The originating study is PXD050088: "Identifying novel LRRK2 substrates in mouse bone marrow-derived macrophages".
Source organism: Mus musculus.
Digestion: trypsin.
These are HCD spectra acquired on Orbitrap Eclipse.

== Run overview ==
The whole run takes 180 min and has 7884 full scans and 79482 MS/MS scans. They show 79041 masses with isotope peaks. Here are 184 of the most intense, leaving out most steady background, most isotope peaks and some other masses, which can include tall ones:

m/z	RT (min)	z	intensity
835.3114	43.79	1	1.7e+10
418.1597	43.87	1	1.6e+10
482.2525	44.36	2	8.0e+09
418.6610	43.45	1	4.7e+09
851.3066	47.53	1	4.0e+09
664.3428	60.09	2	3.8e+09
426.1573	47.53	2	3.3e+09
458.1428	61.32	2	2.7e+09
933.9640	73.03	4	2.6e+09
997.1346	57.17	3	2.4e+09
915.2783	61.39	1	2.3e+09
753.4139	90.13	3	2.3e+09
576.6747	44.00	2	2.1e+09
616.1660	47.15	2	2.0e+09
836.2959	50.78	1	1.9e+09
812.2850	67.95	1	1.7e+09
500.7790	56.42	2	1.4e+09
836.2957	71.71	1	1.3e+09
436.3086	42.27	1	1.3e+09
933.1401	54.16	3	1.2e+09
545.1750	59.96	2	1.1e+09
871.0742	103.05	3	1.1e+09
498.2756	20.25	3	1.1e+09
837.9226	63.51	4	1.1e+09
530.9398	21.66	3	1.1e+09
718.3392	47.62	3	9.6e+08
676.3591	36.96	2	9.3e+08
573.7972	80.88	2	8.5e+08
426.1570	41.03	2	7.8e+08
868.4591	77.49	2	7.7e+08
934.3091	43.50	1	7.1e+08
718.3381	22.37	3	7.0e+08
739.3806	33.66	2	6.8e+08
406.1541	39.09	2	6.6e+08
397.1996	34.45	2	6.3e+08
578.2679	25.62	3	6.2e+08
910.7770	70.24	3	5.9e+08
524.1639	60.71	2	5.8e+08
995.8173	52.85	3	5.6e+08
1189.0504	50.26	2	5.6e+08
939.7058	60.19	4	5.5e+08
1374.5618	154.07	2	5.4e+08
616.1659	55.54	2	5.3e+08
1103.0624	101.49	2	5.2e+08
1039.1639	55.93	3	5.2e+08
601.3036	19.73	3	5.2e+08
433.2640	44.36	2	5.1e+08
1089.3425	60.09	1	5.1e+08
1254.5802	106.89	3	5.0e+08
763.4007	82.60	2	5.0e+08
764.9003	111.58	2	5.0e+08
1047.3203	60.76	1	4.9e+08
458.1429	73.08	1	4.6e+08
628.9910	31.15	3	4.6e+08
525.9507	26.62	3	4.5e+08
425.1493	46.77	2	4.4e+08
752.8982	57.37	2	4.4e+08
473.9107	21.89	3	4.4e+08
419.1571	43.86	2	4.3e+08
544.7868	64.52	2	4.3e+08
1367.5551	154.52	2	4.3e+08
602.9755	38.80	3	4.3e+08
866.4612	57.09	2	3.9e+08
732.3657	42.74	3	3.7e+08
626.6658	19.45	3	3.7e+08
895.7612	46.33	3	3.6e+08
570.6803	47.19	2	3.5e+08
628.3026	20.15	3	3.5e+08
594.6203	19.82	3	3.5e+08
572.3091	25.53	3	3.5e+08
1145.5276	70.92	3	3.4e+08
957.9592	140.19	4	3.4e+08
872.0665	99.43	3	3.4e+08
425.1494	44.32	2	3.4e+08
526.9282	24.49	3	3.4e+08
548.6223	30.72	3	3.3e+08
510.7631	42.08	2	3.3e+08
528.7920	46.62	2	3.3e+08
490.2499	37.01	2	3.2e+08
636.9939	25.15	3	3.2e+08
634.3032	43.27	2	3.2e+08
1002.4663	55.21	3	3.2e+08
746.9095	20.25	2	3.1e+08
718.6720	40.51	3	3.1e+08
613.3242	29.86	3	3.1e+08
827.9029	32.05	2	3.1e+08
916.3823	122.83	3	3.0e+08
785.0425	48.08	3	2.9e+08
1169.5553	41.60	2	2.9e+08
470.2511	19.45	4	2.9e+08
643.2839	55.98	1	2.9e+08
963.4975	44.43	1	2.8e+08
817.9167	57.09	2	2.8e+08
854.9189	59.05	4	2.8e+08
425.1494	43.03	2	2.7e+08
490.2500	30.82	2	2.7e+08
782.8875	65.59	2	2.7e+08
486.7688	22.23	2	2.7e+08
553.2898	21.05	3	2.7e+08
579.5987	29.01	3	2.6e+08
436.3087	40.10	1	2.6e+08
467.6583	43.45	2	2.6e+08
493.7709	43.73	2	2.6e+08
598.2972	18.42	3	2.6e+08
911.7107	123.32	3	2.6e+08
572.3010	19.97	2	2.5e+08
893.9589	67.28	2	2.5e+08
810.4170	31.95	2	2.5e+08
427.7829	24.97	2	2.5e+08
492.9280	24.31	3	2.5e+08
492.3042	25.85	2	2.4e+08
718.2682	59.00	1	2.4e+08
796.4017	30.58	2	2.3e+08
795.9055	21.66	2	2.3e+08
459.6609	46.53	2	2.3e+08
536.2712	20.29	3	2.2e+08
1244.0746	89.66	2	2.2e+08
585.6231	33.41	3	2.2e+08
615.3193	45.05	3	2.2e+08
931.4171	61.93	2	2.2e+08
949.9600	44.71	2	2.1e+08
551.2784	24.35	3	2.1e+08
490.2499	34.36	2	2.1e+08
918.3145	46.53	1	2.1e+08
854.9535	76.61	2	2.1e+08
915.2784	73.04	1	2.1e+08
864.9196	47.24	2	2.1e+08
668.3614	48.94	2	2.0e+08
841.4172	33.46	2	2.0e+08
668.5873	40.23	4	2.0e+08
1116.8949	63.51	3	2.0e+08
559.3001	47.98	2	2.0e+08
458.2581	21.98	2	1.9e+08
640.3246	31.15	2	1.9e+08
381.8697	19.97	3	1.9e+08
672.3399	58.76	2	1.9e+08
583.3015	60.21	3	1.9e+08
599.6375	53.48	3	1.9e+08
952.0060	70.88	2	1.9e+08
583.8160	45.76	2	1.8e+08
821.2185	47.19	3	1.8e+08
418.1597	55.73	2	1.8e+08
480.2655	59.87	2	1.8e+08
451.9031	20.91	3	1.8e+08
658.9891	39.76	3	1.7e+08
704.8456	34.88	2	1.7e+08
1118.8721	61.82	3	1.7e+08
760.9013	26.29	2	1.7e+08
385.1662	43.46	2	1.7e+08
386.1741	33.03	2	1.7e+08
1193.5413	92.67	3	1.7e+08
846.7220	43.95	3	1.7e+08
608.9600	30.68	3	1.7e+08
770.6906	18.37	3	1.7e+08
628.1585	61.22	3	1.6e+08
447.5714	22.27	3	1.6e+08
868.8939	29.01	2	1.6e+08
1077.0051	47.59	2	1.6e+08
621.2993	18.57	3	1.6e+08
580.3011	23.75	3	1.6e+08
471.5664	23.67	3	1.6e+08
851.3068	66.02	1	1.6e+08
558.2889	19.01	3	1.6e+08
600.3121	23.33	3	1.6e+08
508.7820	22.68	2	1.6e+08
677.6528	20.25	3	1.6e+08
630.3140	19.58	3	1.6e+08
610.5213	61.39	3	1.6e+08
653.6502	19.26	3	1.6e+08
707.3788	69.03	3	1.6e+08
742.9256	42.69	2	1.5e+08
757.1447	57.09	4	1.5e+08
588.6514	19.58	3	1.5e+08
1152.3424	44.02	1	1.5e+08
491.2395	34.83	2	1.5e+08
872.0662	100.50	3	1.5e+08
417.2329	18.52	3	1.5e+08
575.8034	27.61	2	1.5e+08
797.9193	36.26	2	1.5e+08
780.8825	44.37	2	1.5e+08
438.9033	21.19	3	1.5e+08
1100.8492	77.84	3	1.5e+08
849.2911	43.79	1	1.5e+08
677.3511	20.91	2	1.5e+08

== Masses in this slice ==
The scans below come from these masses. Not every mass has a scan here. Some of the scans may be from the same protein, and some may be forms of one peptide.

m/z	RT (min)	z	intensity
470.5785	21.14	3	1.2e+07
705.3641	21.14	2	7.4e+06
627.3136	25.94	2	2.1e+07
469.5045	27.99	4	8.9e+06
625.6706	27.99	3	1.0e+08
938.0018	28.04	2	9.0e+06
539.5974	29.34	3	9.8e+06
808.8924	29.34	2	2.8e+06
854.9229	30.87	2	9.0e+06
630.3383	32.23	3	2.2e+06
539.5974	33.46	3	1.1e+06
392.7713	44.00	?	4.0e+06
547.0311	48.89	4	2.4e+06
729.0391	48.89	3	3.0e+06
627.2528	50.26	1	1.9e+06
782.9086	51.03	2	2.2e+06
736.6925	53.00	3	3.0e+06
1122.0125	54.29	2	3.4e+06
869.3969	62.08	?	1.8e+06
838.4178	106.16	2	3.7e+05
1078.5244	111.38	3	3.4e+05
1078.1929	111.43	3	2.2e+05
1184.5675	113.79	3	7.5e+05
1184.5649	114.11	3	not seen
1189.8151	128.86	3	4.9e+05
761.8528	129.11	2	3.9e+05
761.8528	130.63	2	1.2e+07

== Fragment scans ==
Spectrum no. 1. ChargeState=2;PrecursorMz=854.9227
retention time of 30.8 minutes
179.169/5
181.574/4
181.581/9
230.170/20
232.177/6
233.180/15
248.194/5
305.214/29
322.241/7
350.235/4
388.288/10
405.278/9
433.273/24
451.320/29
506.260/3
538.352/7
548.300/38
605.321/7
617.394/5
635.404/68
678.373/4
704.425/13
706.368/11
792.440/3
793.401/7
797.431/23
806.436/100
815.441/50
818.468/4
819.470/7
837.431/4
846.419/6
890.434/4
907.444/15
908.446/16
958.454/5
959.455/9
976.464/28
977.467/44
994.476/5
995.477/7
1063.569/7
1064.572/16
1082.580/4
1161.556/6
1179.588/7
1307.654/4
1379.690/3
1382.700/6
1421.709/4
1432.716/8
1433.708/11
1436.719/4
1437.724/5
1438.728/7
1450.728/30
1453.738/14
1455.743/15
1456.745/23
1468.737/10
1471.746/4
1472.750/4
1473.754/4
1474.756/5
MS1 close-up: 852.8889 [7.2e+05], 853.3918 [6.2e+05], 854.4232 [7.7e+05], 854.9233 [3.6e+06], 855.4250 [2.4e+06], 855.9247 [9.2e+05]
Ranking:
#1 [+304.2071]-QDGTSNS[+79.9663]PSK[+304.2071] - confident, 99%
Protein: Zinc finger protein 800 (Znf800, Q0VEE6)
Matched peaks: 635.404 [y3]; 548.300 [b2]; 451.320 [y1]; 305.214 [whole tag]; 976.464 [b7-H3PO4]; 433.273 [b1]; 908.446 [b6 M+1]; 907.444 [b6]; 704.425 [y4-H3PO4]; 706.368 [b4]; 405.278 [a1]; 605.321 [b3]; 538.352 [y2]; 793.401 [b5]; 1063.569 [y8-H3PO4]; 1161.556 [y8]; 617.394 [y3-H2O]; 818.468 [y5-H3PO4]; 678.373 [a4]

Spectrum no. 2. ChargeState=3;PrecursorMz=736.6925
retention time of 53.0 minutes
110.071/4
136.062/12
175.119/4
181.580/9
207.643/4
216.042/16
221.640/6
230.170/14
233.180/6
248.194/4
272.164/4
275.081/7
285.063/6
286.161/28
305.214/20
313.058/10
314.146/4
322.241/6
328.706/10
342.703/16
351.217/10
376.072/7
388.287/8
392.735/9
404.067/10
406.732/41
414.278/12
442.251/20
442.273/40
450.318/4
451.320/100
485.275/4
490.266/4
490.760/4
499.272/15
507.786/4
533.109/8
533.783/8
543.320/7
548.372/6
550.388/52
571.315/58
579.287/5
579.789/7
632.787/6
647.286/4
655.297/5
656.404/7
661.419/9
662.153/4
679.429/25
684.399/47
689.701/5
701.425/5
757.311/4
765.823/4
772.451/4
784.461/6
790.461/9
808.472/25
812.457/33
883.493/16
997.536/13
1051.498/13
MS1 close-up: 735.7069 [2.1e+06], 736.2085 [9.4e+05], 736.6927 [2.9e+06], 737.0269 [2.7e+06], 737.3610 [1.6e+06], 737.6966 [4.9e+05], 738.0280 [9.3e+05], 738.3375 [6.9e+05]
Ranking:
#1 [+304.2071]-HELQANC[+57.0215]Y[+79.9663]EEVK[+304.2071] - confident, 99%
Protein: Cofilin-1 (Cfl1, P18760)
Matched peaks: 451.320 [y1]; 571.315 [b2]; 550.388 [y2]; 684.399 [b3]; 406.732 [b4^2]; 442.273 [b1]; 812.457 [b4]; 286.161 [b2^2]; 808.472 [y4]; 679.429 [y3]; 442.251 [b5^2]; 305.214 [whole tag]; 216.042 [imm Y(ph)]; 883.493 [b5]; 342.703 [b3^2]; 499.272 [b6^2]; 1051.498 [y5]; 997.536 [b6]; 414.278 [a1]; 404.067 [internal C[+57.0215]Y[+79.9663]]; 790.461 [y4-H2O]; 661.419 [y3-H2O]; 533.109 [internal C[+57.0215]Y[+79.9663]E]; 656.404 [a3]; 275.081 [internal NC[+57.0215]]; 543.320 [a2]; 376.072 [internal C[+57.0215]Y[+79.9663]-CO]; 579.789 [b7^2 M+1]; 221.640 [b1^2]; 784.461 [a4]; 579.287 [b7^2]; 110.071 [imm H]; 490.760 [b6-NH3^2]; 490.266 [b6-H2O^2]; 314.146 [internal QAN]; 662.153 [internal C[+57.0215]Y[+79.9663]EE]

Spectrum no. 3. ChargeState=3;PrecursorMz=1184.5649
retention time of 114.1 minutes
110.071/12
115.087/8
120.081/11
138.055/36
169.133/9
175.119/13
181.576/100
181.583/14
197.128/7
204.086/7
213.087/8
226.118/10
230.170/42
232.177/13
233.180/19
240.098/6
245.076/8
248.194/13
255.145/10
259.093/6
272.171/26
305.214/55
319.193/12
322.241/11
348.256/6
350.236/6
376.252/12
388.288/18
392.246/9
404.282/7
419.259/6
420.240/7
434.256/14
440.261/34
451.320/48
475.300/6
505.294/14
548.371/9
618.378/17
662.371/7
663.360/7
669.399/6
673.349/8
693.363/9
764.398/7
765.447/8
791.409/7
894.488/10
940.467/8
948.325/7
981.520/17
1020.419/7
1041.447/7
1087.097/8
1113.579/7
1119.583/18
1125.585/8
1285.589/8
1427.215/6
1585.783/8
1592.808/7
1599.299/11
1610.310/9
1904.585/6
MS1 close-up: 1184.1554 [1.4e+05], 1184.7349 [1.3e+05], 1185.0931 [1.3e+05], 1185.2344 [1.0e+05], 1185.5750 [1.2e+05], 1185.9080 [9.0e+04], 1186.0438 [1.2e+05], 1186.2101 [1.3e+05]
Ranking:
#1 [+304.2071]-AELFESPQEQQGALPVPGPSRS[+79.9663]APS[+79.9663]SPAPR - doubtful, 25%
#2 [+304.2071]-AELFESPQEQQGALPVPGPS[+79.9663]RSAPS[+79.9663]SPAPR - doubtful, 20%
#3 [+304.2071]-AELFES[+79.9663]PQEQQGALPVPGPSRSAPS[+79.9663]SPAPR - doubtful, 15%
#4 [+304.2071]-AELFESPQEQQGALPVPGPSRS[+79.9663]APSS[+79.9663]PAPR - doubtful, 10%
#5 other - doubtful, 30%
The fragments leave the site open.
Protein: DENN domain-containing protein 4B (Dennd4b, Q3U1Y4), if the peptide is right
Matched peaks (first sequence): 305.214 [whole tag]; 440.261 [y4]; 272.171 [y2]; 981.520 [b6]; 618.378 [b3]; 505.294 [b2]; 175.119 [y1]; 376.252 [b1]; 120.081 [imm F]; 894.488 [b5]; 255.145 [y2-NH3]; 693.363 [y7-H3PO4]; 765.447 [b4]; 764.398 [y8-H3PO4]; 348.256 [a1]

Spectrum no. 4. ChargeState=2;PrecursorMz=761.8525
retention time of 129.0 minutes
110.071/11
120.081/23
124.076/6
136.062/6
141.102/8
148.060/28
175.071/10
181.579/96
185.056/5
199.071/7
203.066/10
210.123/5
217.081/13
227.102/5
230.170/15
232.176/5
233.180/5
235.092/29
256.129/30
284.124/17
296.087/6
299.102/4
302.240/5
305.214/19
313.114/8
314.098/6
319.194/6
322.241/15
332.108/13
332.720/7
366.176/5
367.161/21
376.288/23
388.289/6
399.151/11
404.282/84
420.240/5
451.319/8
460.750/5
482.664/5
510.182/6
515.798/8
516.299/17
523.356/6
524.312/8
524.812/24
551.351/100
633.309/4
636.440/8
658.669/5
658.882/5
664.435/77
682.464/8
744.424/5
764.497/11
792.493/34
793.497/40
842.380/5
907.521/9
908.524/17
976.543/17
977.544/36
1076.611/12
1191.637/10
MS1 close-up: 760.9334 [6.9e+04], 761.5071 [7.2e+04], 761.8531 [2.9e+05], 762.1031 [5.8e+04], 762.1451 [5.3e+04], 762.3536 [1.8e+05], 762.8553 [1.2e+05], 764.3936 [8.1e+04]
Ranking:
#1 [+304.2071]-VFLQDS[+79.9663]VDSE - fairly confident, 95%
#2 [+304.2071]-VFLQDSVDS[+79.9663]E - doubtful, 5%
The fragments leave the site open.
Protein: Interferon-gamma-inducible GTPase 10 (Gm12250, Q0GUM3)
Matched peaks (first sequence): 551.351 [b2]; 404.282 [b1]; 664.435 [b3]; 792.493 [b4]; 235.092 [y2]; 148.060 [y1]; 120.081 [imm F]; 376.288 [a1]; 305.214 [whole tag]; 976.543 [b6-H3PO4]; 217.081 [y2-H2O]; 332.108 [y3-H2O]; 764.497 [a4]; 175.071 [internal DS-CO]; 203.066 [internal DS]; 907.521 [b5]; 636.440 [a3]; 523.356 [a2]; 185.056 [internal DS-H2O]

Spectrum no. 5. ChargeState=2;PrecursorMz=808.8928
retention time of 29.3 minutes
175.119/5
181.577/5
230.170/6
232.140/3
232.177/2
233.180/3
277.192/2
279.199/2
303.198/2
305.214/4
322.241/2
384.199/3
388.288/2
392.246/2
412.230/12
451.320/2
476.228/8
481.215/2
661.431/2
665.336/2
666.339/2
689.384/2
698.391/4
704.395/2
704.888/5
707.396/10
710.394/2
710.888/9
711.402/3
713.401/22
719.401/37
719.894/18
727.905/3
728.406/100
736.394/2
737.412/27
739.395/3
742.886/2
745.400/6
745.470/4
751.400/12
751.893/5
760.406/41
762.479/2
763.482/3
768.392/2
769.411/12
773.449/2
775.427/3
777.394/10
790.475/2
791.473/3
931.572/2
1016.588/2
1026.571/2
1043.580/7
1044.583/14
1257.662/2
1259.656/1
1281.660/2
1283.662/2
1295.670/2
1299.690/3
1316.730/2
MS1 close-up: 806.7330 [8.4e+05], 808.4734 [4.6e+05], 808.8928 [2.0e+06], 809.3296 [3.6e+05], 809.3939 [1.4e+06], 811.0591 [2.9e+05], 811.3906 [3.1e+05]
Ranking:
#1 [+304.2071]-SLREPSS[+79.9663]PM[+15.9949]GR - leaning, 75%
#2 [+304.2071]-SLREPS[+79.9663]SPM[+15.9949]GR - doubtful, 15%
The fragments leave the site open.
Protein: DENN domain-containing protein 4B (Dennd4b, Q3U1Y4)
Matched peaks (first sequence): 412.230 [y4-CH4SO]; 476.228 [y4]; 1043.580 [b7-H3PO4]; 175.119 [y1]; 305.214 [whole tag]; 232.140 [y2]; 762.479 [a4]; 790.475 [b4]; 392.246 [b1]; 661.431 [b3]; 773.449 [b4-NH3]

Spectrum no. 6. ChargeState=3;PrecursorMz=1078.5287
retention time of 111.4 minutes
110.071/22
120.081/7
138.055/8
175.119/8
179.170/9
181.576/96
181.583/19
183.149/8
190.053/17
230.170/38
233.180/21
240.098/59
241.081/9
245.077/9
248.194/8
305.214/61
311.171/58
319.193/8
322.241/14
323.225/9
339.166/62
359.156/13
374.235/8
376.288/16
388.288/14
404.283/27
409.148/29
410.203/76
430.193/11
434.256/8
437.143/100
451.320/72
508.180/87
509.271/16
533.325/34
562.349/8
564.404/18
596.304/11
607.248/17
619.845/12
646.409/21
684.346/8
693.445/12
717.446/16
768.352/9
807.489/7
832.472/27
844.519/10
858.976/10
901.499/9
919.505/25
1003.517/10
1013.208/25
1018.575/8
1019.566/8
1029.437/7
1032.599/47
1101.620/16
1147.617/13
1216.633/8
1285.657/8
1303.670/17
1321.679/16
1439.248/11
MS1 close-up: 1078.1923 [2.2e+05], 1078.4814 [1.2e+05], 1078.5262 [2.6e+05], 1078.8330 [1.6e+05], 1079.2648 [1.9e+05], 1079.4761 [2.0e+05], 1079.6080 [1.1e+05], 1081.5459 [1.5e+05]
Ranking:
#1 [+304.2071]-VELADSVESSPPS[+79.9663]ITHS[+79.9663]PQNELK[+304.2071] picked at isotope +1 - tentative, 45%
#2 [+304.2071]-VELADSVESSPPSIT[+79.9663]HS[+79.9663]PQNELK[+304.2071] picked at isotope +1 - tentative, 40%
#3 [+304.2071]-VELADSVESS[+79.9663]PPSITHS[+79.9663]PQNELK[+304.2071] picked at isotope +1 - doubtful, 10%
#4 [+304.2071]-VELADSVES[+79.9663]SPPSITHS[+79.9663]PQNELK[+304.2071] picked at isotope +1 - doubtful, 5%
The fragments leave the site open.
Protein: Zinc finger protein 800 (Znf800, Q0VEE6)
Matched peaks (first sequence): 451.320 [y1]; 305.214 [whole tag]; 1032.599 [y6]; 533.325 [b2]; 832.472 [b5]; 404.283 [b1]; 919.505 [b6]; 110.071 [imm H]; 646.409 [b3]; 564.404 [y2]; 1303.670 [b10-H2O]; 376.288 [a1]; 717.446 [b4]; 1101.620 [y7-H3PO4]; 1321.679 [b10]; 1147.617 [b8]; 693.445 [y3]; 619.845 [y8-H3PO4^2]; 901.499 [b6-H2O]; 1216.633 [b9-H2O]; 1018.575 [b7]; 807.489 [y4]

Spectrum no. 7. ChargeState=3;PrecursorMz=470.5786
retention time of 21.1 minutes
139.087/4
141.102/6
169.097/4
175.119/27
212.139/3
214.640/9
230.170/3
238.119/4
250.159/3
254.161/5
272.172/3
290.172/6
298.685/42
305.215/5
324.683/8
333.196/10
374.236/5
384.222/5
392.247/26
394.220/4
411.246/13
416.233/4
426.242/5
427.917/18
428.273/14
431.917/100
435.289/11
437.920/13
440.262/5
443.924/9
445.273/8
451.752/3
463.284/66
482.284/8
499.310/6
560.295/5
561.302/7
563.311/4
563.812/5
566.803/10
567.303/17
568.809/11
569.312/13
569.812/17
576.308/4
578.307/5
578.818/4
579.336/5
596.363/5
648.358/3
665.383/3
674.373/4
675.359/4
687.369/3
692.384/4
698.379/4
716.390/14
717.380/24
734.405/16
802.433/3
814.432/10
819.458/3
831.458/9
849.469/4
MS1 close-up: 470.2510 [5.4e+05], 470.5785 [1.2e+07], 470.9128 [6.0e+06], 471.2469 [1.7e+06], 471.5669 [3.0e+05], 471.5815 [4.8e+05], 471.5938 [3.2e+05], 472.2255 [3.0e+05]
Ranking:
#1 [+304.2071]-SAPSS[+79.9663]PAPRR - confident, 98%
Protein: DENN domain-containing protein 4B (Dennd4b, Q3U1Y4)
Matched peaks: 463.284 [b2]; 298.685 [y5^2]; 175.119 [y1]; 392.247 [b1]; 428.273 [y3]; 716.390 [b5-H3PO4]; 411.246 [y3-NH3]; 437.920 [p-H3PO4^3]; 435.289 [a2]; 333.196 [y6-H3PO4^2]; 214.640 [y3^2]; 482.284 [y4-NH3]; 445.273 [b2-H2O]; 141.102 [internal AP-CO]; 499.310 [y4]; 290.172 [y5-NH3^2]; 596.363 [y5]; 579.336 [y5-NH3]; 254.161 [internal PR]; 305.215 [whole tag]; 169.097 [internal AP]; 849.469 [y8-H3PO4]; 665.383 [y6-H3PO4]; 250.159 [y4^2]

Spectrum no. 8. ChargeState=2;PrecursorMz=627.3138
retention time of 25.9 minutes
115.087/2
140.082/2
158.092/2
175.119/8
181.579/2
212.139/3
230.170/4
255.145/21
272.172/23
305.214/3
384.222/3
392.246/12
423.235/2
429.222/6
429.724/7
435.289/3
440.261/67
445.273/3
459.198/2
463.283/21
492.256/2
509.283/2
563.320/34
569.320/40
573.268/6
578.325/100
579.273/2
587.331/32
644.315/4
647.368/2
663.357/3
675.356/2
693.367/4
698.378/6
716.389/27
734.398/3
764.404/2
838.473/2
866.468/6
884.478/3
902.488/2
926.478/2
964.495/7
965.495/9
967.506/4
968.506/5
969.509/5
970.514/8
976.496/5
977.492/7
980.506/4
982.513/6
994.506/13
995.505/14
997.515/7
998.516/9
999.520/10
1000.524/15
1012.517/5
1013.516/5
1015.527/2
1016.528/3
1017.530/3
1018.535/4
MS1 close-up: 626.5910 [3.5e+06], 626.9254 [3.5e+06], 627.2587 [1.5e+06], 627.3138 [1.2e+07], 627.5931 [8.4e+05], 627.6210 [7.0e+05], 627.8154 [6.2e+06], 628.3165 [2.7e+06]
Compared with scan 7, the neutral mass is about 156.10 Da lighter. The peaks in common include scan 7's b1, b2 and y1. Shifted by that mass: scan 7's y3 to 272.172 (y2 here), y5 to 440.261 (y4 here).
Ranking:
#1 [+304.2071]-SAPSS[+79.9663]PAPR - fairly confident, 90%
#2 [+304.2071]-SAPS[+79.9663]SPAPR - doubtful, 5%
The fragments leave the site open.
Protein: DENN domain-containing protein 4B (Dennd4b, Q3U1Y4)
Matched peaks (first sequence): 578.325 [p-H3PO4^2]; 440.261 [y4]; 716.389 [b5-H3PO4]; 272.172 [y2]; 255.145 [y2-NH3]; 463.283 [b2]; 392.246 [b1]; 175.119 [y1]; 693.367 [y7-H3PO4]; 305.214 [whole tag]; 435.289 [a2]; 445.273 [b2-H2O]; 884.478 [b7-H3PO4]; 423.235 [y4-NH3]; 158.092 [y1-NH3]; 509.283 [y5-H3PO4]; 764.404 [y8-H3PO4]; 647.368 [b4]

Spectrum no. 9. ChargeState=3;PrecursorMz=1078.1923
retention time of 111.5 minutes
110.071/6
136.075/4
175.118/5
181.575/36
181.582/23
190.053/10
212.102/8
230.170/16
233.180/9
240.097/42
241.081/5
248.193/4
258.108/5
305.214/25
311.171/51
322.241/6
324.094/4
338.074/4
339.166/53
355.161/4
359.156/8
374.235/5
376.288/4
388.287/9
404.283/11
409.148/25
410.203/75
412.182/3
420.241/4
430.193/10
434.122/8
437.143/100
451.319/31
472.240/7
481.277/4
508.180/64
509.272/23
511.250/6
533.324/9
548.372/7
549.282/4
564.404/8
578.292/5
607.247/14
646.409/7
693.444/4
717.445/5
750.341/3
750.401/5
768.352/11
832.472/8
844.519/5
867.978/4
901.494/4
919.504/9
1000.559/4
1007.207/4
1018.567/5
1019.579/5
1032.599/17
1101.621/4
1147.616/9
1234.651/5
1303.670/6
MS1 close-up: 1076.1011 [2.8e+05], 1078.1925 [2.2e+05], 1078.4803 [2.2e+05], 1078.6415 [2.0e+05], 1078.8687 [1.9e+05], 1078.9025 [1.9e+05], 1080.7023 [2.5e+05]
Ranking:
#1 [+304.2071]-VELADSVESS[+79.9663]PPSITHS[+79.9663]PQNELK[+304.2071] - tentative, 45%
#2 [+304.2071]-VELADSVESSPPSIT[+79.9663]HS[+79.9663]PQNELK[+304.2071] - doubtful, 20%
#3 [+304.2071]-VELADSVESSPPS[+79.9663]ITHS[+79.9663]PQNELK[+304.2071] - doubtful, 15%
#4 [+304.2071]-VELADSVESS[+79.9663]PPSIT[+79.9663]HSPQNELK[+304.2071] - doubtful, 5%
The fragments leave the site open.
Protein: Zinc finger protein 800 (Znf800, Q0VEE6)
Matched peaks (first sequence): 451.319 [y1]; 305.214 [whole tag]; 1032.599 [y6]; 404.283 [b1]; 919.504 [b6]; 533.324 [b2]; 1147.616 [b8]; 564.404 [y2]; 832.472 [b5]; 646.409 [b3]; 1303.670 [b10-H3PO4]; 110.071 [imm H]; 1234.651 [b9]; 1019.579 [b7 M+1]; 1018.567 [b7]; 717.445 [b4]; 376.288 [a1]; 1000.559 [b7-H2O]; 1101.621 [y7-H3PO4]; 693.444 [y3]; 901.494 [b6-H2O]

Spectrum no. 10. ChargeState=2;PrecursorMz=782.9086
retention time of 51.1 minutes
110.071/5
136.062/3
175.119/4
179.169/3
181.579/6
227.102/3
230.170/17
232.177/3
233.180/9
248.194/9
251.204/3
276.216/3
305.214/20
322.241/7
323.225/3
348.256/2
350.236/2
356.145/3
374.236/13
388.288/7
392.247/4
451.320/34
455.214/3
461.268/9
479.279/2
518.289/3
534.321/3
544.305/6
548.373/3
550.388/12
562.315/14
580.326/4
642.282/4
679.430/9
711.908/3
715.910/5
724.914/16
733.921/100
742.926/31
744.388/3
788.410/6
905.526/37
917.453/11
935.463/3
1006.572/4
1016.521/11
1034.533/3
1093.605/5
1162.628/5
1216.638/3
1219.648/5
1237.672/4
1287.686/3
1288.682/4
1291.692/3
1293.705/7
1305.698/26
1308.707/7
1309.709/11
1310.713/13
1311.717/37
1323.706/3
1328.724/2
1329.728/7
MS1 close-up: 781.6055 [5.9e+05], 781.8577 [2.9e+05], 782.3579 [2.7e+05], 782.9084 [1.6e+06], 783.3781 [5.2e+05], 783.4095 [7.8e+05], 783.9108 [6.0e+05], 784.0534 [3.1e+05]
Ranking:
#1 [+304.2071]-S[+79.9663]STPEEVK[+304.2071] - leaning, 80%
#2 [+304.2071]-SST[+79.9663]PEEVK[+304.2071] - doubtful, 10%
#3 [+304.2071]-SS[+79.9663]TPEEVK[+304.2071] - doubtful, 10%
The fragments leave the site open.
Protein: Cofilin-1 (Cfl1, P18760)
Matched peaks (first sequence): 733.921 [p-H3PO4^2]; 905.526 [y5]; 451.320 [y1]; 305.214 [whole tag]; 562.315 [b3-H3PO4]; 550.388 [y2]; 917.453 [b6-H3PO4]; 1016.521 [b7-H3PO4]; 679.430 [y3]; 461.268 [b2-H3PO4]; 788.410 [b5-H3PO4]; 1093.605 [y7]; 642.282 [b3-H2O]; 1006.572 [y6]; 356.145 [internal PEE]; 227.102 [internal PE]; 455.214 [internal PEEV]

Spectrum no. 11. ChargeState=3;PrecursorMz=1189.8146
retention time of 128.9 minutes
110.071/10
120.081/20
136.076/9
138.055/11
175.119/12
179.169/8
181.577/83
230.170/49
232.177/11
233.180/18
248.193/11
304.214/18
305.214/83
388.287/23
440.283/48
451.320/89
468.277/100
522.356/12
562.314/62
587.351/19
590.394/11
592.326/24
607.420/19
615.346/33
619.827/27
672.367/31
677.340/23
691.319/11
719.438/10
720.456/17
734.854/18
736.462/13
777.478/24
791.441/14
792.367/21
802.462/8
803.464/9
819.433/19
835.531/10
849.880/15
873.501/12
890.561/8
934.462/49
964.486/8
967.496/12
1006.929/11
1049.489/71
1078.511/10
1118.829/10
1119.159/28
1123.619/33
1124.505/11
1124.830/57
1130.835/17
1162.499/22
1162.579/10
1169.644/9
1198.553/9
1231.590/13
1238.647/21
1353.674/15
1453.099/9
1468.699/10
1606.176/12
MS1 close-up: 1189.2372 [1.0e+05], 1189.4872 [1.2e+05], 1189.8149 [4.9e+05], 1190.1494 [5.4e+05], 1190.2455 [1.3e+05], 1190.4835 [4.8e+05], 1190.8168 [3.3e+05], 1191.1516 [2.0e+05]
Ranking:
#1 [+304.2071]-YFGFDDLS[+79.9663]ES[+79.9663]EDDDDDDC[+57.0215]QVERK[+304.2071] - confident, 99%
Protein: Wings apart-like protein homolog (Wapl, Q65Z40)
Matched peaks: 468.277 [b1]; 451.320 [y1]; 305.214 [whole tag]; 1049.489 [b6]; 562.314 [y6^2]; 934.462 [b5]; 440.283 [a1]; 615.346 [b2]; 1123.619 [y6]; 672.367 [b3]; 619.827 [y7^2]; 677.340 [y8^2]; 1238.647 [y7]; 792.367 [y10^2]; 120.081 [imm F]; 819.433 [b4]; 607.420 [y2]; 587.351 [a2]; 734.854 [y9^2]; 304.214 [y2^2]; 849.880 [y11^2]; 1353.674 [y8]; 791.441 [a4]; 736.462 [y3]; 1231.590 [b8-H3PO4]; 590.394 [y2-NH3]; 719.438 [y3-NH3]; 835.531 [y4]; 1468.699 [y9]; 1162.579 [b7]; 136.076 [imm Y]

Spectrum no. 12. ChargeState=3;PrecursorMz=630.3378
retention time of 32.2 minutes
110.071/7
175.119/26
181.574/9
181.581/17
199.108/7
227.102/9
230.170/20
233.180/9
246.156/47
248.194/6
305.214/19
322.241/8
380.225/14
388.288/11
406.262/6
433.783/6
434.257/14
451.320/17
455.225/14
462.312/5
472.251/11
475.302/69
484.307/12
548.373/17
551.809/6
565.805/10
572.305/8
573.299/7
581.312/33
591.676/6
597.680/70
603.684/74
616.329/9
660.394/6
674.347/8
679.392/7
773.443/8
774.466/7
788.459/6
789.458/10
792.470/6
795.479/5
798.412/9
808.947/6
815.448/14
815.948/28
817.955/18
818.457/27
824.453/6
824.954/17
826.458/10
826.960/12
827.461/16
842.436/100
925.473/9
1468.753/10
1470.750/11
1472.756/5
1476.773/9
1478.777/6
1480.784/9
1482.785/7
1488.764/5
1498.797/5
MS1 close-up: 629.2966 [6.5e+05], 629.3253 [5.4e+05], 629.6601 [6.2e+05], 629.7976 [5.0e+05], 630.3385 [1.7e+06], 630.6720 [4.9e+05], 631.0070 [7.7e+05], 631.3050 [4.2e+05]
Ranking:
#1 [+304.2071]-EK[+304.2071]T[+79.9663]PATTPEAR - confident, 99%
Protein: THO complex subunit 2 (Thoc2, B1AZI6)
Matched peaks: 842.436 [y8]; 597.680 [p-H3PO4^3]; 475.302 [b3-H3PO4^2]; 246.156 [y2]; 175.119 [y1]; 305.214 [whole tag]; 455.225 [y4-NH3]; 434.257 [b1]; 472.251 [y4]; 227.102 [internal PE]; 925.473 [y9-H3PO4]; 674.347 [y6]; 773.443 [b9-H3PO4^2]; 679.392 [y10-H3PO4^2]; 573.299 [y5]; 199.108 [internal TP]; 406.262 [a1]; 660.394 [b7-H3PO4^2]; 433.783 [b2^2]

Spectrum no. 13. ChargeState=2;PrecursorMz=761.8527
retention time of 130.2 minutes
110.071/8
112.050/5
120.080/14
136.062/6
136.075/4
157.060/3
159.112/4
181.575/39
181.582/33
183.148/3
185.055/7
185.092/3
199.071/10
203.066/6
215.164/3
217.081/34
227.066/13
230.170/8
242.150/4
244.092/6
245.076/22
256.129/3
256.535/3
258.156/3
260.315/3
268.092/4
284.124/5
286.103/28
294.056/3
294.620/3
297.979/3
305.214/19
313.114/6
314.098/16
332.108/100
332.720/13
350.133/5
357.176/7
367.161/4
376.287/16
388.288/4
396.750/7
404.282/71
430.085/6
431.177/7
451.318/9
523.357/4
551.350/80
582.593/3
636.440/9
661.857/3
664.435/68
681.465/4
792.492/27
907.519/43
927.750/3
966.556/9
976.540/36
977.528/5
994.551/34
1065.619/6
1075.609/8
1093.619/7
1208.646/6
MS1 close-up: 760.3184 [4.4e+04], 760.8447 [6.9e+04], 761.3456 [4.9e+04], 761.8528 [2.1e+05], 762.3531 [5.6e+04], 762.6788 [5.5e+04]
The same precursor as scan 4. A modification may sit on another residue here, which would move the fragments between the two sites. Recurring here: that scan's b1, b2, b3, b4 and b5.
Ranking:
#1 [+304.2071]-VFLQDSVDS[+79.9663]E - confident, 99%
Protein: Interferon-gamma-inducible GTPase 10 (Gm12250, Q0GUM3)
Matched peaks: 332.108 [y3-H3PO4]; 551.350 [b2]; 404.282 [b1]; 664.435 [b3]; 907.519 [b5]; 976.540 [b6-H2O]; 994.551 [b6]; 217.081 [y2-H3PO4]; 792.492 [b4]; 305.214 [whole tag]; 376.287 [a1]; 120.080 [imm F]; 636.440 [a3]; 966.556 [a6]; 1075.609 [b7-H2O]; 1093.619 [b7]; 357.176 [internal LQD]; 185.055 [internal DS-H2O]; 431.177 [y4-H3PO4]; 244.092 [internal QD]; 1065.619 [a7]; 203.066 [internal DS]; 430.085 [y3]; 1208.646 [b8]; 977.528 [b6-NH3]; 523.357 [a2]; 242.150 [internal LQ]

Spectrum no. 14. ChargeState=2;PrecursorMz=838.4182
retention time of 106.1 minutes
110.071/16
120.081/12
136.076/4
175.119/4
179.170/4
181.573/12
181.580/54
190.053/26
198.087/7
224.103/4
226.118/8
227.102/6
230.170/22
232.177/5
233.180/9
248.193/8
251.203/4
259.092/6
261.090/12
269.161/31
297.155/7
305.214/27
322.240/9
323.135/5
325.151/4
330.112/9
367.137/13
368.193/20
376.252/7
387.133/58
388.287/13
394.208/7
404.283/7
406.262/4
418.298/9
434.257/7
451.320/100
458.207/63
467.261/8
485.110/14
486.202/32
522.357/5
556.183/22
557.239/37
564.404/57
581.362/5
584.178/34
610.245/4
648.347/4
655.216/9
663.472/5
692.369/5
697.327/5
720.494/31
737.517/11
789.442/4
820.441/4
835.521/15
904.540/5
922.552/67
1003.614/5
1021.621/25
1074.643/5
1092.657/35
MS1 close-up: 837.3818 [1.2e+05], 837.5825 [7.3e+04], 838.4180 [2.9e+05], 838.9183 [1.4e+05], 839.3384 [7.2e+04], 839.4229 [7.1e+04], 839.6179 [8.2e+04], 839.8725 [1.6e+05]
Ranking:
#1 [+42.0106]-M[+15.9949]AS[+79.9663]GVAVSDGVIK[+304.2071] - confident, 99%
Protein: Cofilin-1 (Cfl1, P18760)
Matched peaks: 451.320 [y1]; 922.552 [y6]; 387.133 [b4-H3PO4]; 564.404 [y2]; 557.239 [b6-H3PO4]; 1092.657 [y8]; 584.178 [b5]; 486.202 [b5-H3PO4]; 720.494 [y4]; 305.214 [whole tag]; 190.053 [b1]; 1021.621 [y7]; 556.183 [a5]; 835.521 [y5]; 485.110 [b4]; 261.090 [b2]; 655.216 [b6]; 330.112 [b3-H3PO4]; 904.540 [y6-H2O]; 1074.643 [y8-H2O]; 663.472 [y3]; 1003.614 [y7-H2O]

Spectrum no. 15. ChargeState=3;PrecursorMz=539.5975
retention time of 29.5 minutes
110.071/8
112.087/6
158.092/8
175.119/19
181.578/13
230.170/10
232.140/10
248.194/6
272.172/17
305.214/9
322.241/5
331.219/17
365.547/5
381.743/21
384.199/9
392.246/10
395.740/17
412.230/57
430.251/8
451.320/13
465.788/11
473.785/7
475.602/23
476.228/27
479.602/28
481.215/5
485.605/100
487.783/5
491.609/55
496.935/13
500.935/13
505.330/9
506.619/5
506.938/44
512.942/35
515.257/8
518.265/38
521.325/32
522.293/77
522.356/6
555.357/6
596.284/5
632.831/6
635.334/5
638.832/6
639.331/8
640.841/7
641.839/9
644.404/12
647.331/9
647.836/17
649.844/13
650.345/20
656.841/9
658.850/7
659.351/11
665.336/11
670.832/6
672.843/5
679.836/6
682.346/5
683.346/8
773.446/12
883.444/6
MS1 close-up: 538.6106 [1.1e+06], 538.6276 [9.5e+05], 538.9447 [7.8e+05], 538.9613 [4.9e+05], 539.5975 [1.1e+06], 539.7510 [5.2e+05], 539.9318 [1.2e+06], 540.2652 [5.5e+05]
Ranking:
#1 [+304.2071]-SLREPSS[+79.9663]PM[+15.9949]GR - confident, 98%
Protein: DENN domain-containing protein 4B (Dennd4b, Q3U1Y4)
Matched peaks: 522.293 [b7-H3PO4^2]; 412.230 [y4-CH4SO]; 506.938 [p-H3PO4^3]; 518.265 [p-CH4SO^3]; 476.228 [y4]; 175.119 [y1]; 395.740 [b4^2]; 331.219 [b3^2]; 181.578 [y3-NH3^2]; 644.404 [b3-NH3]; 773.446 [b4-NH3]; 232.140 [y2]; 392.246 [b1]; 305.214 [whole tag]; 505.330 [b2]; 158.092 [y1-NH3]; 112.087 [imm R-NH3]; 487.783 [b6^2]; 672.843 [b10-H3PO4^2]

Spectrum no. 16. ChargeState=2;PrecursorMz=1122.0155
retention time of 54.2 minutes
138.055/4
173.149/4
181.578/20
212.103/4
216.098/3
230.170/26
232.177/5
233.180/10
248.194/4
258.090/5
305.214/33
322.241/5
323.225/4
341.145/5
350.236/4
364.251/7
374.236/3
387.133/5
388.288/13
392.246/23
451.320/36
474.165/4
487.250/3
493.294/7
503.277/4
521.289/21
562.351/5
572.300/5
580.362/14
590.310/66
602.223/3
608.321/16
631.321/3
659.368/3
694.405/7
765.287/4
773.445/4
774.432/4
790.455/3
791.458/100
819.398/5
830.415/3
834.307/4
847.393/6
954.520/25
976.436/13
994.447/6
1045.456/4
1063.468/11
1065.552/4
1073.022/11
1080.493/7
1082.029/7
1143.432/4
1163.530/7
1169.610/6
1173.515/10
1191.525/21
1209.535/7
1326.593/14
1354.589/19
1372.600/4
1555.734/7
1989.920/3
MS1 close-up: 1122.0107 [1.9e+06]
Ranking:
#1 [+304.2071]-SES[+79.9663]PC[+57.0215]ESQYPNEK[+304.2071] - confident, 99%
Protein: THO complex subunit 2 (Thoc2, B1AZI6)
Matched peaks: 791.458 [y4]; 590.310 [b3-H3PO4]; 451.320 [y1]; 305.214 [whole tag]; 954.520 [y5]; 392.246 [b1]; 521.289 [b2]; 1191.525 [b8-H3PO4]; 1354.589 [b9-H3PO4]; 580.362 [y2]; 976.436 [b6-H3PO4]; 1073.022 [p-H3PO4^2]; 1063.468 [b7-H3PO4]; 493.294 [a2]; 364.251 [a1]; 1555.734 [y10]; 694.405 [y3]; 847.393 [b5-H3PO4]; 1169.610 [y7]; 258.090 [internal PC[+57.0215]]; 341.145 [internal PNE]; 562.351 [y2-H2O]; 387.133 [internal PC[+57.0215]E]; 1065.552 [y6-NH3]; 212.103 [internal PN]; 773.445 [y4-H2O]; 774.432 [y4-NH3]; 503.277 [b2-H2O]; 765.287 [internal PC[+57.0215]ESQY]; 474.165 [internal PC[+57.0215]ES]; 1143.432 [b7-H2O]; 602.223 [internal PC[+57.0215]ESQ]; 216.098 [internal SQ]

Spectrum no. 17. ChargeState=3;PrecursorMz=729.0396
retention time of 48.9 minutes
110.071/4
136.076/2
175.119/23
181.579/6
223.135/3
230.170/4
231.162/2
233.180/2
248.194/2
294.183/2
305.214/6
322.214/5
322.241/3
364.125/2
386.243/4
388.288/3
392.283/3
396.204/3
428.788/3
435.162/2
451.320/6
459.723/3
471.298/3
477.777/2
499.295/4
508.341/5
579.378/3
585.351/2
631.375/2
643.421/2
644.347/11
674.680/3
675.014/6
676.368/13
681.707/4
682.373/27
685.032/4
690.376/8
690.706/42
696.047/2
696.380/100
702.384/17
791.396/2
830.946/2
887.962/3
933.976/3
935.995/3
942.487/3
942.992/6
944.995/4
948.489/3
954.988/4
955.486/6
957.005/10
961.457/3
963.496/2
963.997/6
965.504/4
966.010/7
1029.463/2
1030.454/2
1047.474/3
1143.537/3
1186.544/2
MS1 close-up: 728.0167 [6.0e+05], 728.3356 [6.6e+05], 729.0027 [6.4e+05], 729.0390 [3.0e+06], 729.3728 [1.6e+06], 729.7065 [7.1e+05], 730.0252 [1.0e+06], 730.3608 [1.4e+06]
Ranking:
#1 [+304.2071]-RLS[+79.9663]QIGVENTEENRR - confident, 99%
Protein: Fructose-bisphosphate aldolase C (Aldoc, P05063)
Matched peaks: 696.380 [p-H3PO4^3]; 175.119 [y1]; 957.005 [b14-H3PO4^2]; 305.214 [whole tag]; 322.214 [b3-H3PO4^2]; 386.243 [b4-H3PO4^2]; 459.723 [y7^2]; 1047.474 [y8]; 471.298 [b6-H3PO4^2]; 223.135 [y3^2]; 1186.544 [y10-NH3]; 1030.454 [y8-NH3]; 585.351 [b8-H3PO4^2]; 1029.463 [y8-H2O]; 643.421 [b3-H3PO4]; 231.162 [b1^2]

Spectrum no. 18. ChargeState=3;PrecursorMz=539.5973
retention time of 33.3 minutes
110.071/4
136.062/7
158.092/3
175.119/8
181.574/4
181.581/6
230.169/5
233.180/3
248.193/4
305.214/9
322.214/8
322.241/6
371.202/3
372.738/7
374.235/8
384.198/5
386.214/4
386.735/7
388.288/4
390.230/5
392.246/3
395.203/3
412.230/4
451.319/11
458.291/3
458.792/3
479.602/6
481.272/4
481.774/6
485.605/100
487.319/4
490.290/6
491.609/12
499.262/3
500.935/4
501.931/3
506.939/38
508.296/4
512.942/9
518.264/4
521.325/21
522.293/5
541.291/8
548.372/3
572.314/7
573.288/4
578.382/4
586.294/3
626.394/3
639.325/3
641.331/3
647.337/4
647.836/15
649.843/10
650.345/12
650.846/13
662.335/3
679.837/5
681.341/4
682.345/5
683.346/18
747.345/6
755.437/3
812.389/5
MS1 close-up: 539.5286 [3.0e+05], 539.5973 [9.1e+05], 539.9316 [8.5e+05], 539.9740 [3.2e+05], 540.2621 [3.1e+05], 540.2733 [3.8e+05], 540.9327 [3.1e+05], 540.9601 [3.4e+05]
Ranking:
#1 [+304.2071]-S[+79.9663]LREPSSPM[+15.9949]GR - confident, 99%
Protein: DENN domain-containing protein 4B (Dennd4b, Q3U1Y4)
Matched peaks: 506.939 [p-H3PO4^3]; 683.346 [y7-CH4SO]; 305.214 [whole tag]; 322.214 [b3-H3PO4^2]; 541.291 [y10-CH4SO^2]; 175.119 [y1]; 386.735 [b4-H3PO4^2]; 181.581 [y3-NH3^2]; 747.345 [y7]; 812.389 [y8-CH4SO]; 522.293 [b7-H3PO4^2]; 412.230 [y4-CH4SO]; 518.264 [p-CH4SO^3]; 573.288 [y10^2]; 487.319 [b2-H3PO4]; 158.092 [y1-NH3]; 371.202 [b3^2]; 586.294 [y6-CH4SO]; 499.262 [y5-CH4SO]

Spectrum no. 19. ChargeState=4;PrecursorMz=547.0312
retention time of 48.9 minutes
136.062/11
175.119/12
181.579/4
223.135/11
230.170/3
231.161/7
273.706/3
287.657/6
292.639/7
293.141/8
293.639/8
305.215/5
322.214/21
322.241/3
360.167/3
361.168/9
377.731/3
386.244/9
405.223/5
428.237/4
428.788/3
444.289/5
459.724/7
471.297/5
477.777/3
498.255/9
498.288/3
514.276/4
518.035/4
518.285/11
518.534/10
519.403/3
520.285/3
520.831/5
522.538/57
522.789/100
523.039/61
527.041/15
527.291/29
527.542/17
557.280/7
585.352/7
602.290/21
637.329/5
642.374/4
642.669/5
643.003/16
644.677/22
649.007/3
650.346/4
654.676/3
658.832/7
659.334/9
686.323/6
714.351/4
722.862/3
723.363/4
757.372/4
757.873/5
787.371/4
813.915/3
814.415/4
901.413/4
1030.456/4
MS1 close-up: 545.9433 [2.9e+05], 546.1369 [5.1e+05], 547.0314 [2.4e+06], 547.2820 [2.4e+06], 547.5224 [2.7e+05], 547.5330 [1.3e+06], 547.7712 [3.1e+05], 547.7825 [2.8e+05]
Same neutral mass as scan 17, in a different charge state and at about the same time. Shared peaks include scan 17's b1^2, y1, y3^2 and y7^2.
Ranking:
#1 [+304.2071]-RLS[+79.9663]QIGVENTEENRR - confident, 99%
Protein: Fructose-bisphosphate aldolase C (Aldoc, P05063)
Matched peaks: 522.789 [p-H3PO4^4 M+1]; 523.039 [p-H3PO4^4 M+2]; 522.538 [p-H3PO4^4]; 322.214 [b3-H3PO4^2]; 602.290 [y10^2]; 175.119 [y1]; 223.135 [y3^2]; 386.244 [b4-H3PO4^2]; 659.334 [y11^2 M+1]; 557.280 [y4-NH3]; 585.352 [b8-H3PO4^2]; 231.161 [b1^2]; 459.724 [y7^2]; 658.832 [y11^2]; 686.323 [y5-NH3]; 287.657 [y4^2]; 520.831 [b7-H3PO4^2]; 471.297 [b6-H3PO4^2]; 305.215 [whole tag]; 757.873 [y13-H3PO4^2 M+1]; 714.351 [y12-NH3^2]; 901.413 [y7-NH3]; 723.363 [y12^2 M+1]; 642.374 [b9-H3PO4^2]; 757.372 [y13-H3PO4^2]; 428.237 [y3-NH3]; 814.415 [y14-H3PO4^2 M+1]; 1030.456 [y8-NH3]; 787.371 [y6-NH3]; 520.285 [b6^2]; 722.862 [y12^2]; 813.915 [y14-H3PO4^2]

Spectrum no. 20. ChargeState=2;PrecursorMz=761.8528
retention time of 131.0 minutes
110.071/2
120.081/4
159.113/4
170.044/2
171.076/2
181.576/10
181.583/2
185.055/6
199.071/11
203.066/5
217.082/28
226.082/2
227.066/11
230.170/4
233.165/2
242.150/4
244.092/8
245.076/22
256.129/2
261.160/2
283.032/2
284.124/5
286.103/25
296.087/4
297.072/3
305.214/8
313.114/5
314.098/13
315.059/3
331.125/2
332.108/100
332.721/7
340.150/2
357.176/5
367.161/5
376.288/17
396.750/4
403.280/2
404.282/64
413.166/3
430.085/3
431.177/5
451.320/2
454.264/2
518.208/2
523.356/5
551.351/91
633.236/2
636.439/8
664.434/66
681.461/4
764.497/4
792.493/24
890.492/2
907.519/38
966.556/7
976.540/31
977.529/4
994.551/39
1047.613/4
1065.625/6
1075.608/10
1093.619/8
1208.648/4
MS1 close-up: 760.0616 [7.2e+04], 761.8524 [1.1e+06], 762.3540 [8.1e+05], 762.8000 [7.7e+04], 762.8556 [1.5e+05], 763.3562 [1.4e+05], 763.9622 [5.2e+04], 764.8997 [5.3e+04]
Same precursor as scan 13. Shared peaks include scan 13's b2, b3, b4, b5, b6, b7, b8 and y3.
Ranking:
#1 [+304.2071]-VFLQDSVDS[+79.9663]E - confident, 99%
Protein: Interferon-gamma-inducible GTPase 10 (Gm12250, Q0GUM3)
Matched peaks: 332.108 [y3-H3PO4]; 551.351 [b2]; 664.434 [b3]; 404.282 [b1]; 994.551 [b6]; 907.519 [b5]; 976.540 [b6-H2O]; 217.082 [y2-H3PO4]; 792.493 [b4]; 376.288 [a1]; 1075.608 [b7-H2O]; 244.092 [internal QD]; 636.439 [a3]; 305.214 [whole tag]; 1093.619 [b7]; 966.556 [a6]; 1065.625 [a7]; 185.055 [internal DS-H2O]; 313.114 [internal QDS-H2O]; 431.177 [y4-H3PO4]; 523.356 [a2]; 357.176 [internal LQD]; 203.066 [internal DS]; 242.150 [internal LQ]; 120.081 [imm F]; 1208.648 [b8]; 977.529 [b6-NH3]; 764.497 [a4]; 430.085 [y3]; 315.059 [y2]; 331.125 [internal QDS]; 518.208 [y5-H3PO4]; 233.165 [internal FL-CO]; 633.236 [y6-H3PO4]; 283.032 [internal DS[+79.9663]]; 890.492 [b5-NH3]; 261.160 [internal FL]

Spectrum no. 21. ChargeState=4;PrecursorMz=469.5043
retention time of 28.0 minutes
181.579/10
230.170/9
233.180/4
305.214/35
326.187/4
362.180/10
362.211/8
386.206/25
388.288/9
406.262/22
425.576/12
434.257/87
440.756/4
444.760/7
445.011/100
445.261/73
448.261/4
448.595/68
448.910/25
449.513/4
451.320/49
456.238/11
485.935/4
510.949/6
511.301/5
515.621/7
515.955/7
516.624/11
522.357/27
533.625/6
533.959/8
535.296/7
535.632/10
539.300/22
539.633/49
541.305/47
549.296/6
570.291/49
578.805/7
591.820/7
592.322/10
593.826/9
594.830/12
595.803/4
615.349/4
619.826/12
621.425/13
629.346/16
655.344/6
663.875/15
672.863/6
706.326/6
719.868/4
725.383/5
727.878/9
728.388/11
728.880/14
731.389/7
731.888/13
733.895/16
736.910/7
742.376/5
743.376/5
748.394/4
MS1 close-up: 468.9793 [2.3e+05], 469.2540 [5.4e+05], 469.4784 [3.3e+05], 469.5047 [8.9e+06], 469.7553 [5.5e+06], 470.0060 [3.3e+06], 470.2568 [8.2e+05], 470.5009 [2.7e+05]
Ranking:
#1 [+304.2071]-EPS[+79.9663]RERDVAK[+304.2071] - confident, 99%
Protein: THO complex subunit 2 (Thoc2, B1AZI6)
Matched peaks: 445.011 [p-H3PO4^4]; 434.257 [b1]; 445.261 [p-H3PO4^4 M+1]; 451.320 [y1]; 305.214 [whole tag]; 522.357 [y2]; 406.262 [a1]; 621.425 [y3]; 578.805 [b7-H3PO4^2]; 511.301 [y6^2]

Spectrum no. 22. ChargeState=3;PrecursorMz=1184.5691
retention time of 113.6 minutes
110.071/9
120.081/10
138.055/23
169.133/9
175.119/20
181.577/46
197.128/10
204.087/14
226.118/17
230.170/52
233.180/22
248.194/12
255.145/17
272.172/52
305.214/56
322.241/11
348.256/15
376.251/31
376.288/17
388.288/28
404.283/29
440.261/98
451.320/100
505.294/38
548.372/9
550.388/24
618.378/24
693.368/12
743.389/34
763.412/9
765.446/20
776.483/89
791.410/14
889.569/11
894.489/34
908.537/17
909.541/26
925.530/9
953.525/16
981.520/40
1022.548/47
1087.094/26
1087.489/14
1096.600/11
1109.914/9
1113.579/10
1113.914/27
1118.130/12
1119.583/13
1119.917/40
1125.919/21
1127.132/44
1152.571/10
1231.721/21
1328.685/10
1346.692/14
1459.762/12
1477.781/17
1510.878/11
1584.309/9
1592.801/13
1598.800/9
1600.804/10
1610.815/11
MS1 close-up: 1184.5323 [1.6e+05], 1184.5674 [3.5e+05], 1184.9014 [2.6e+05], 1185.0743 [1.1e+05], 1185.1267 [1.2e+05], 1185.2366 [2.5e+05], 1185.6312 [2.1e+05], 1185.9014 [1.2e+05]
Ranking:
#1 [+304.2071]-AELFESPQEQQGALPVPGPSRS[+79.9663]APS[+79.9663]SPAPR - doubtful, 30%
#2 [+304.2071]-AELFESPQEQQGALPVPGPS[+79.9663]RSAPS[+79.9663]SPAPR - doubtful, 25%
#3 [+304.2071]-AELFESPQEQQGALPVPGPSRS[+79.9663]APSS[+79.9663]PAPR - doubtful, 10%
#4 [+304.2071]-AELFESPQEQQGALPVPGPS[+79.9663]RSAPSS[+79.9663]PAPR - doubtful, 10%
#5 other - doubtful, 25%
The fragments leave the site open.
Protein: DENN domain-containing protein 4B (Dennd4b, Q3U1Y4), if the peptide is right
Matched peaks (first sequence): 440.261 [y4]; 305.214 [whole tag]; 272.172 [y2]; 981.520 [b6]; 505.294 [b2]; 894.489 [b5]; 376.251 [b1]; 618.378 [b3]; 765.446 [b4]; 175.119 [y1]; 255.145 [y2-NH3]; 953.525 [a6]; 348.256 [a1]; 693.368 [y7-H3PO4]; 120.081 [imm F]

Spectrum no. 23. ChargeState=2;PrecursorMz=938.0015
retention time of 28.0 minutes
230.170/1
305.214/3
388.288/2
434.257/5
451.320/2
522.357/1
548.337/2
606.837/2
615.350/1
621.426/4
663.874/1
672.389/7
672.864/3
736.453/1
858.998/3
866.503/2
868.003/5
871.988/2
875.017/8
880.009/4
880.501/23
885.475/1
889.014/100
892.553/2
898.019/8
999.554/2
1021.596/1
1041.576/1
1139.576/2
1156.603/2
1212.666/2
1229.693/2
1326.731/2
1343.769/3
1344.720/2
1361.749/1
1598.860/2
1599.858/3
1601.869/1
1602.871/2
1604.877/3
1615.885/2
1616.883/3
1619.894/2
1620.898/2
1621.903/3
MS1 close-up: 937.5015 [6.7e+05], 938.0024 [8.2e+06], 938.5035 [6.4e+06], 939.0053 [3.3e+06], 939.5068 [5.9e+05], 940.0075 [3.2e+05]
The same neutral mass as scan 21, in a different charge state and at about the same time. Shared peaks include scan 21's b1, y1, y2 and y3.
Ranking:
#1 [+304.2071]-EPS[+79.9663]RERDVAK[+304.2071] - confident, 99%
Protein: THO complex subunit 2 (Thoc2, B1AZI6)
Matched peaks: 889.014 [p-H3PO4^2]; 672.389 [y9-H3PO4^2]; 434.257 [b1]; 621.426 [y3]; 1343.769 [y9-H3PO4]; 305.214 [whole tag]; 1156.603 [b7-H3PO4]; 451.320 [y1]; 892.553 [y5]; 1041.576 [b6-H3PO4]; 736.453 [y4]; 522.357 [y2]; 1021.596 [y6]; 885.475 [b5-H3PO4]

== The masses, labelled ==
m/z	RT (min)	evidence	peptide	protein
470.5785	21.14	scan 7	[+304.2071]-SAPSS[+79.9663]PAPRR	Dennd4b
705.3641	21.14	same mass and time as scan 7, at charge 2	[+304.2071]-SAPSS[+79.9663]PAPRR	Dennd4b
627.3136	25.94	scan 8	[+304.2071]-SAPSS[+79.9663]PAPR (site uncertain)	Dennd4b
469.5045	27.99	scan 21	[+304.2071]-EPS[+79.9663]RERDVAK[+304.2071]	Thoc2
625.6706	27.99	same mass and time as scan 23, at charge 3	[+304.2071]-EPS[+79.9663]RERDVAK[+304.2071]	Thoc2
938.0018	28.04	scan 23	[+304.2071]-EPS[+79.9663]RERDVAK[+304.2071]	Thoc2
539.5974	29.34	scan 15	[+304.2071]-SLREPSS[+79.9663]PM[+15.9949]GR	Dennd4b
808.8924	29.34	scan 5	[+304.2071]-SLREPSS[+79.9663]PM[+15.9949]GR (site uncertain)	Dennd4b
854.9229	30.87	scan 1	[+304.2071]-QDGTSNS[+79.9663]PSK[+304.2071]	Znf800
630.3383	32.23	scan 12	[+304.2071]-EK[+304.2071]T[+79.9663]PATTPEAR	Thoc2
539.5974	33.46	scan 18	[+304.2071]-S[+79.9663]LREPSSPM[+15.9949]GR	Dennd4b
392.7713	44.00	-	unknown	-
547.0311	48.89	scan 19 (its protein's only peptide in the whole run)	[+304.2071]-RLS[+79.9663]QIGVENTEENRR	Aldoc (rests on one peptide)
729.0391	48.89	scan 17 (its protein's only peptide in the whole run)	[+304.2071]-RLS[+79.9663]QIGVENTEENRR	Aldoc (rests on one peptide)
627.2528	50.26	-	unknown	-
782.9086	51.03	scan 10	[+304.2071]-S[+79.9663]STPEEVK[+304.2071] (site uncertain)	Cfl1
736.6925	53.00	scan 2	[+304.2071]-HELQANC[+57.0215]Y[+79.9663]EEVK[+304.2071]	Cfl1
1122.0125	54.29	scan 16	[+304.2071]-SES[+79.9663]PC[+57.0215]ESQYPNEK[+304.2071]	Thoc2
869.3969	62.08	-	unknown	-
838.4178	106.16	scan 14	[+42.0106]-M[+15.9949]AS[+79.9663]GVAVSDGVIK[+304.2071]	Cfl1
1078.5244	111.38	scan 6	[+304.2071]-VELADSVESSPPS[+79.9663]ITHS[+79.9663]PQNELK[+304.2071] picked at isotope +1 (site uncertain)	Znf800
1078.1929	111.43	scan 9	[+304.2071]-VELADSVESS[+79.9663]PPSITHS[+79.9663]PQNELK[+304.2071] (site uncertain)	Znf800
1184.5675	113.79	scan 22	[+304.2071]-AELFESPQEQQGALPVPGPSRS[+79.9663]APS[+79.9663]SPAPR (only a guess)	Dennd4b, if the peptide is right
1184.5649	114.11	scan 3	[+304.2071]-AELFESPQEQQGALPVPGPSRS[+79.9663]APS[+79.9663]SPAPR (only a guess)	Dennd4b, if the peptide is right
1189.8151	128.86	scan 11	[+304.2071]-YFGFDDLS[+79.9663]ES[+79.9663]EDDDDDDC[+57.0215]QVERK[+304.2071]	Wapl
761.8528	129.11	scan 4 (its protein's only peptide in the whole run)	[+304.2071]-VFLQDS[+79.9663]VDSE (site uncertain)	Gm12250 (rests on one peptide)
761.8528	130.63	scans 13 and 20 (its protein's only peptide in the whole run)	[+304.2071]-VFLQDSVDS[+79.9663]E	Gm12250 (rests on one peptide)

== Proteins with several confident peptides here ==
- Scans 1, 6 and 9: 2 peptides of Zinc finger protein 800 (Znf800, Q0VEE6). These scans cover residues 408-430 and 587-596 of its 662 residues.
- Scans 2, 10 and 14: 3 peptides of Cofilin-1 (Cfl1, P18760). These scans cover residues 1-13, 23-30 and 133-144 of its 166 residues.
- Scans 5, 7, 8, 15 and 18: 3 peptides of DENN domain-containing protein 4B (Dennd4b, Q3U1Y4). These scans cover residues 732-741 and 945-955 of its 1499 residues. Scans 3 and 22 may belong here too.
- Scans 12, 16, 21 and 23: 3 peptides of THO complex subunit 2 (Thoc2, B1AZI6). These scans cover residues 1283-1293, 1362-1371 and 1514-1526 of its 1594 residues.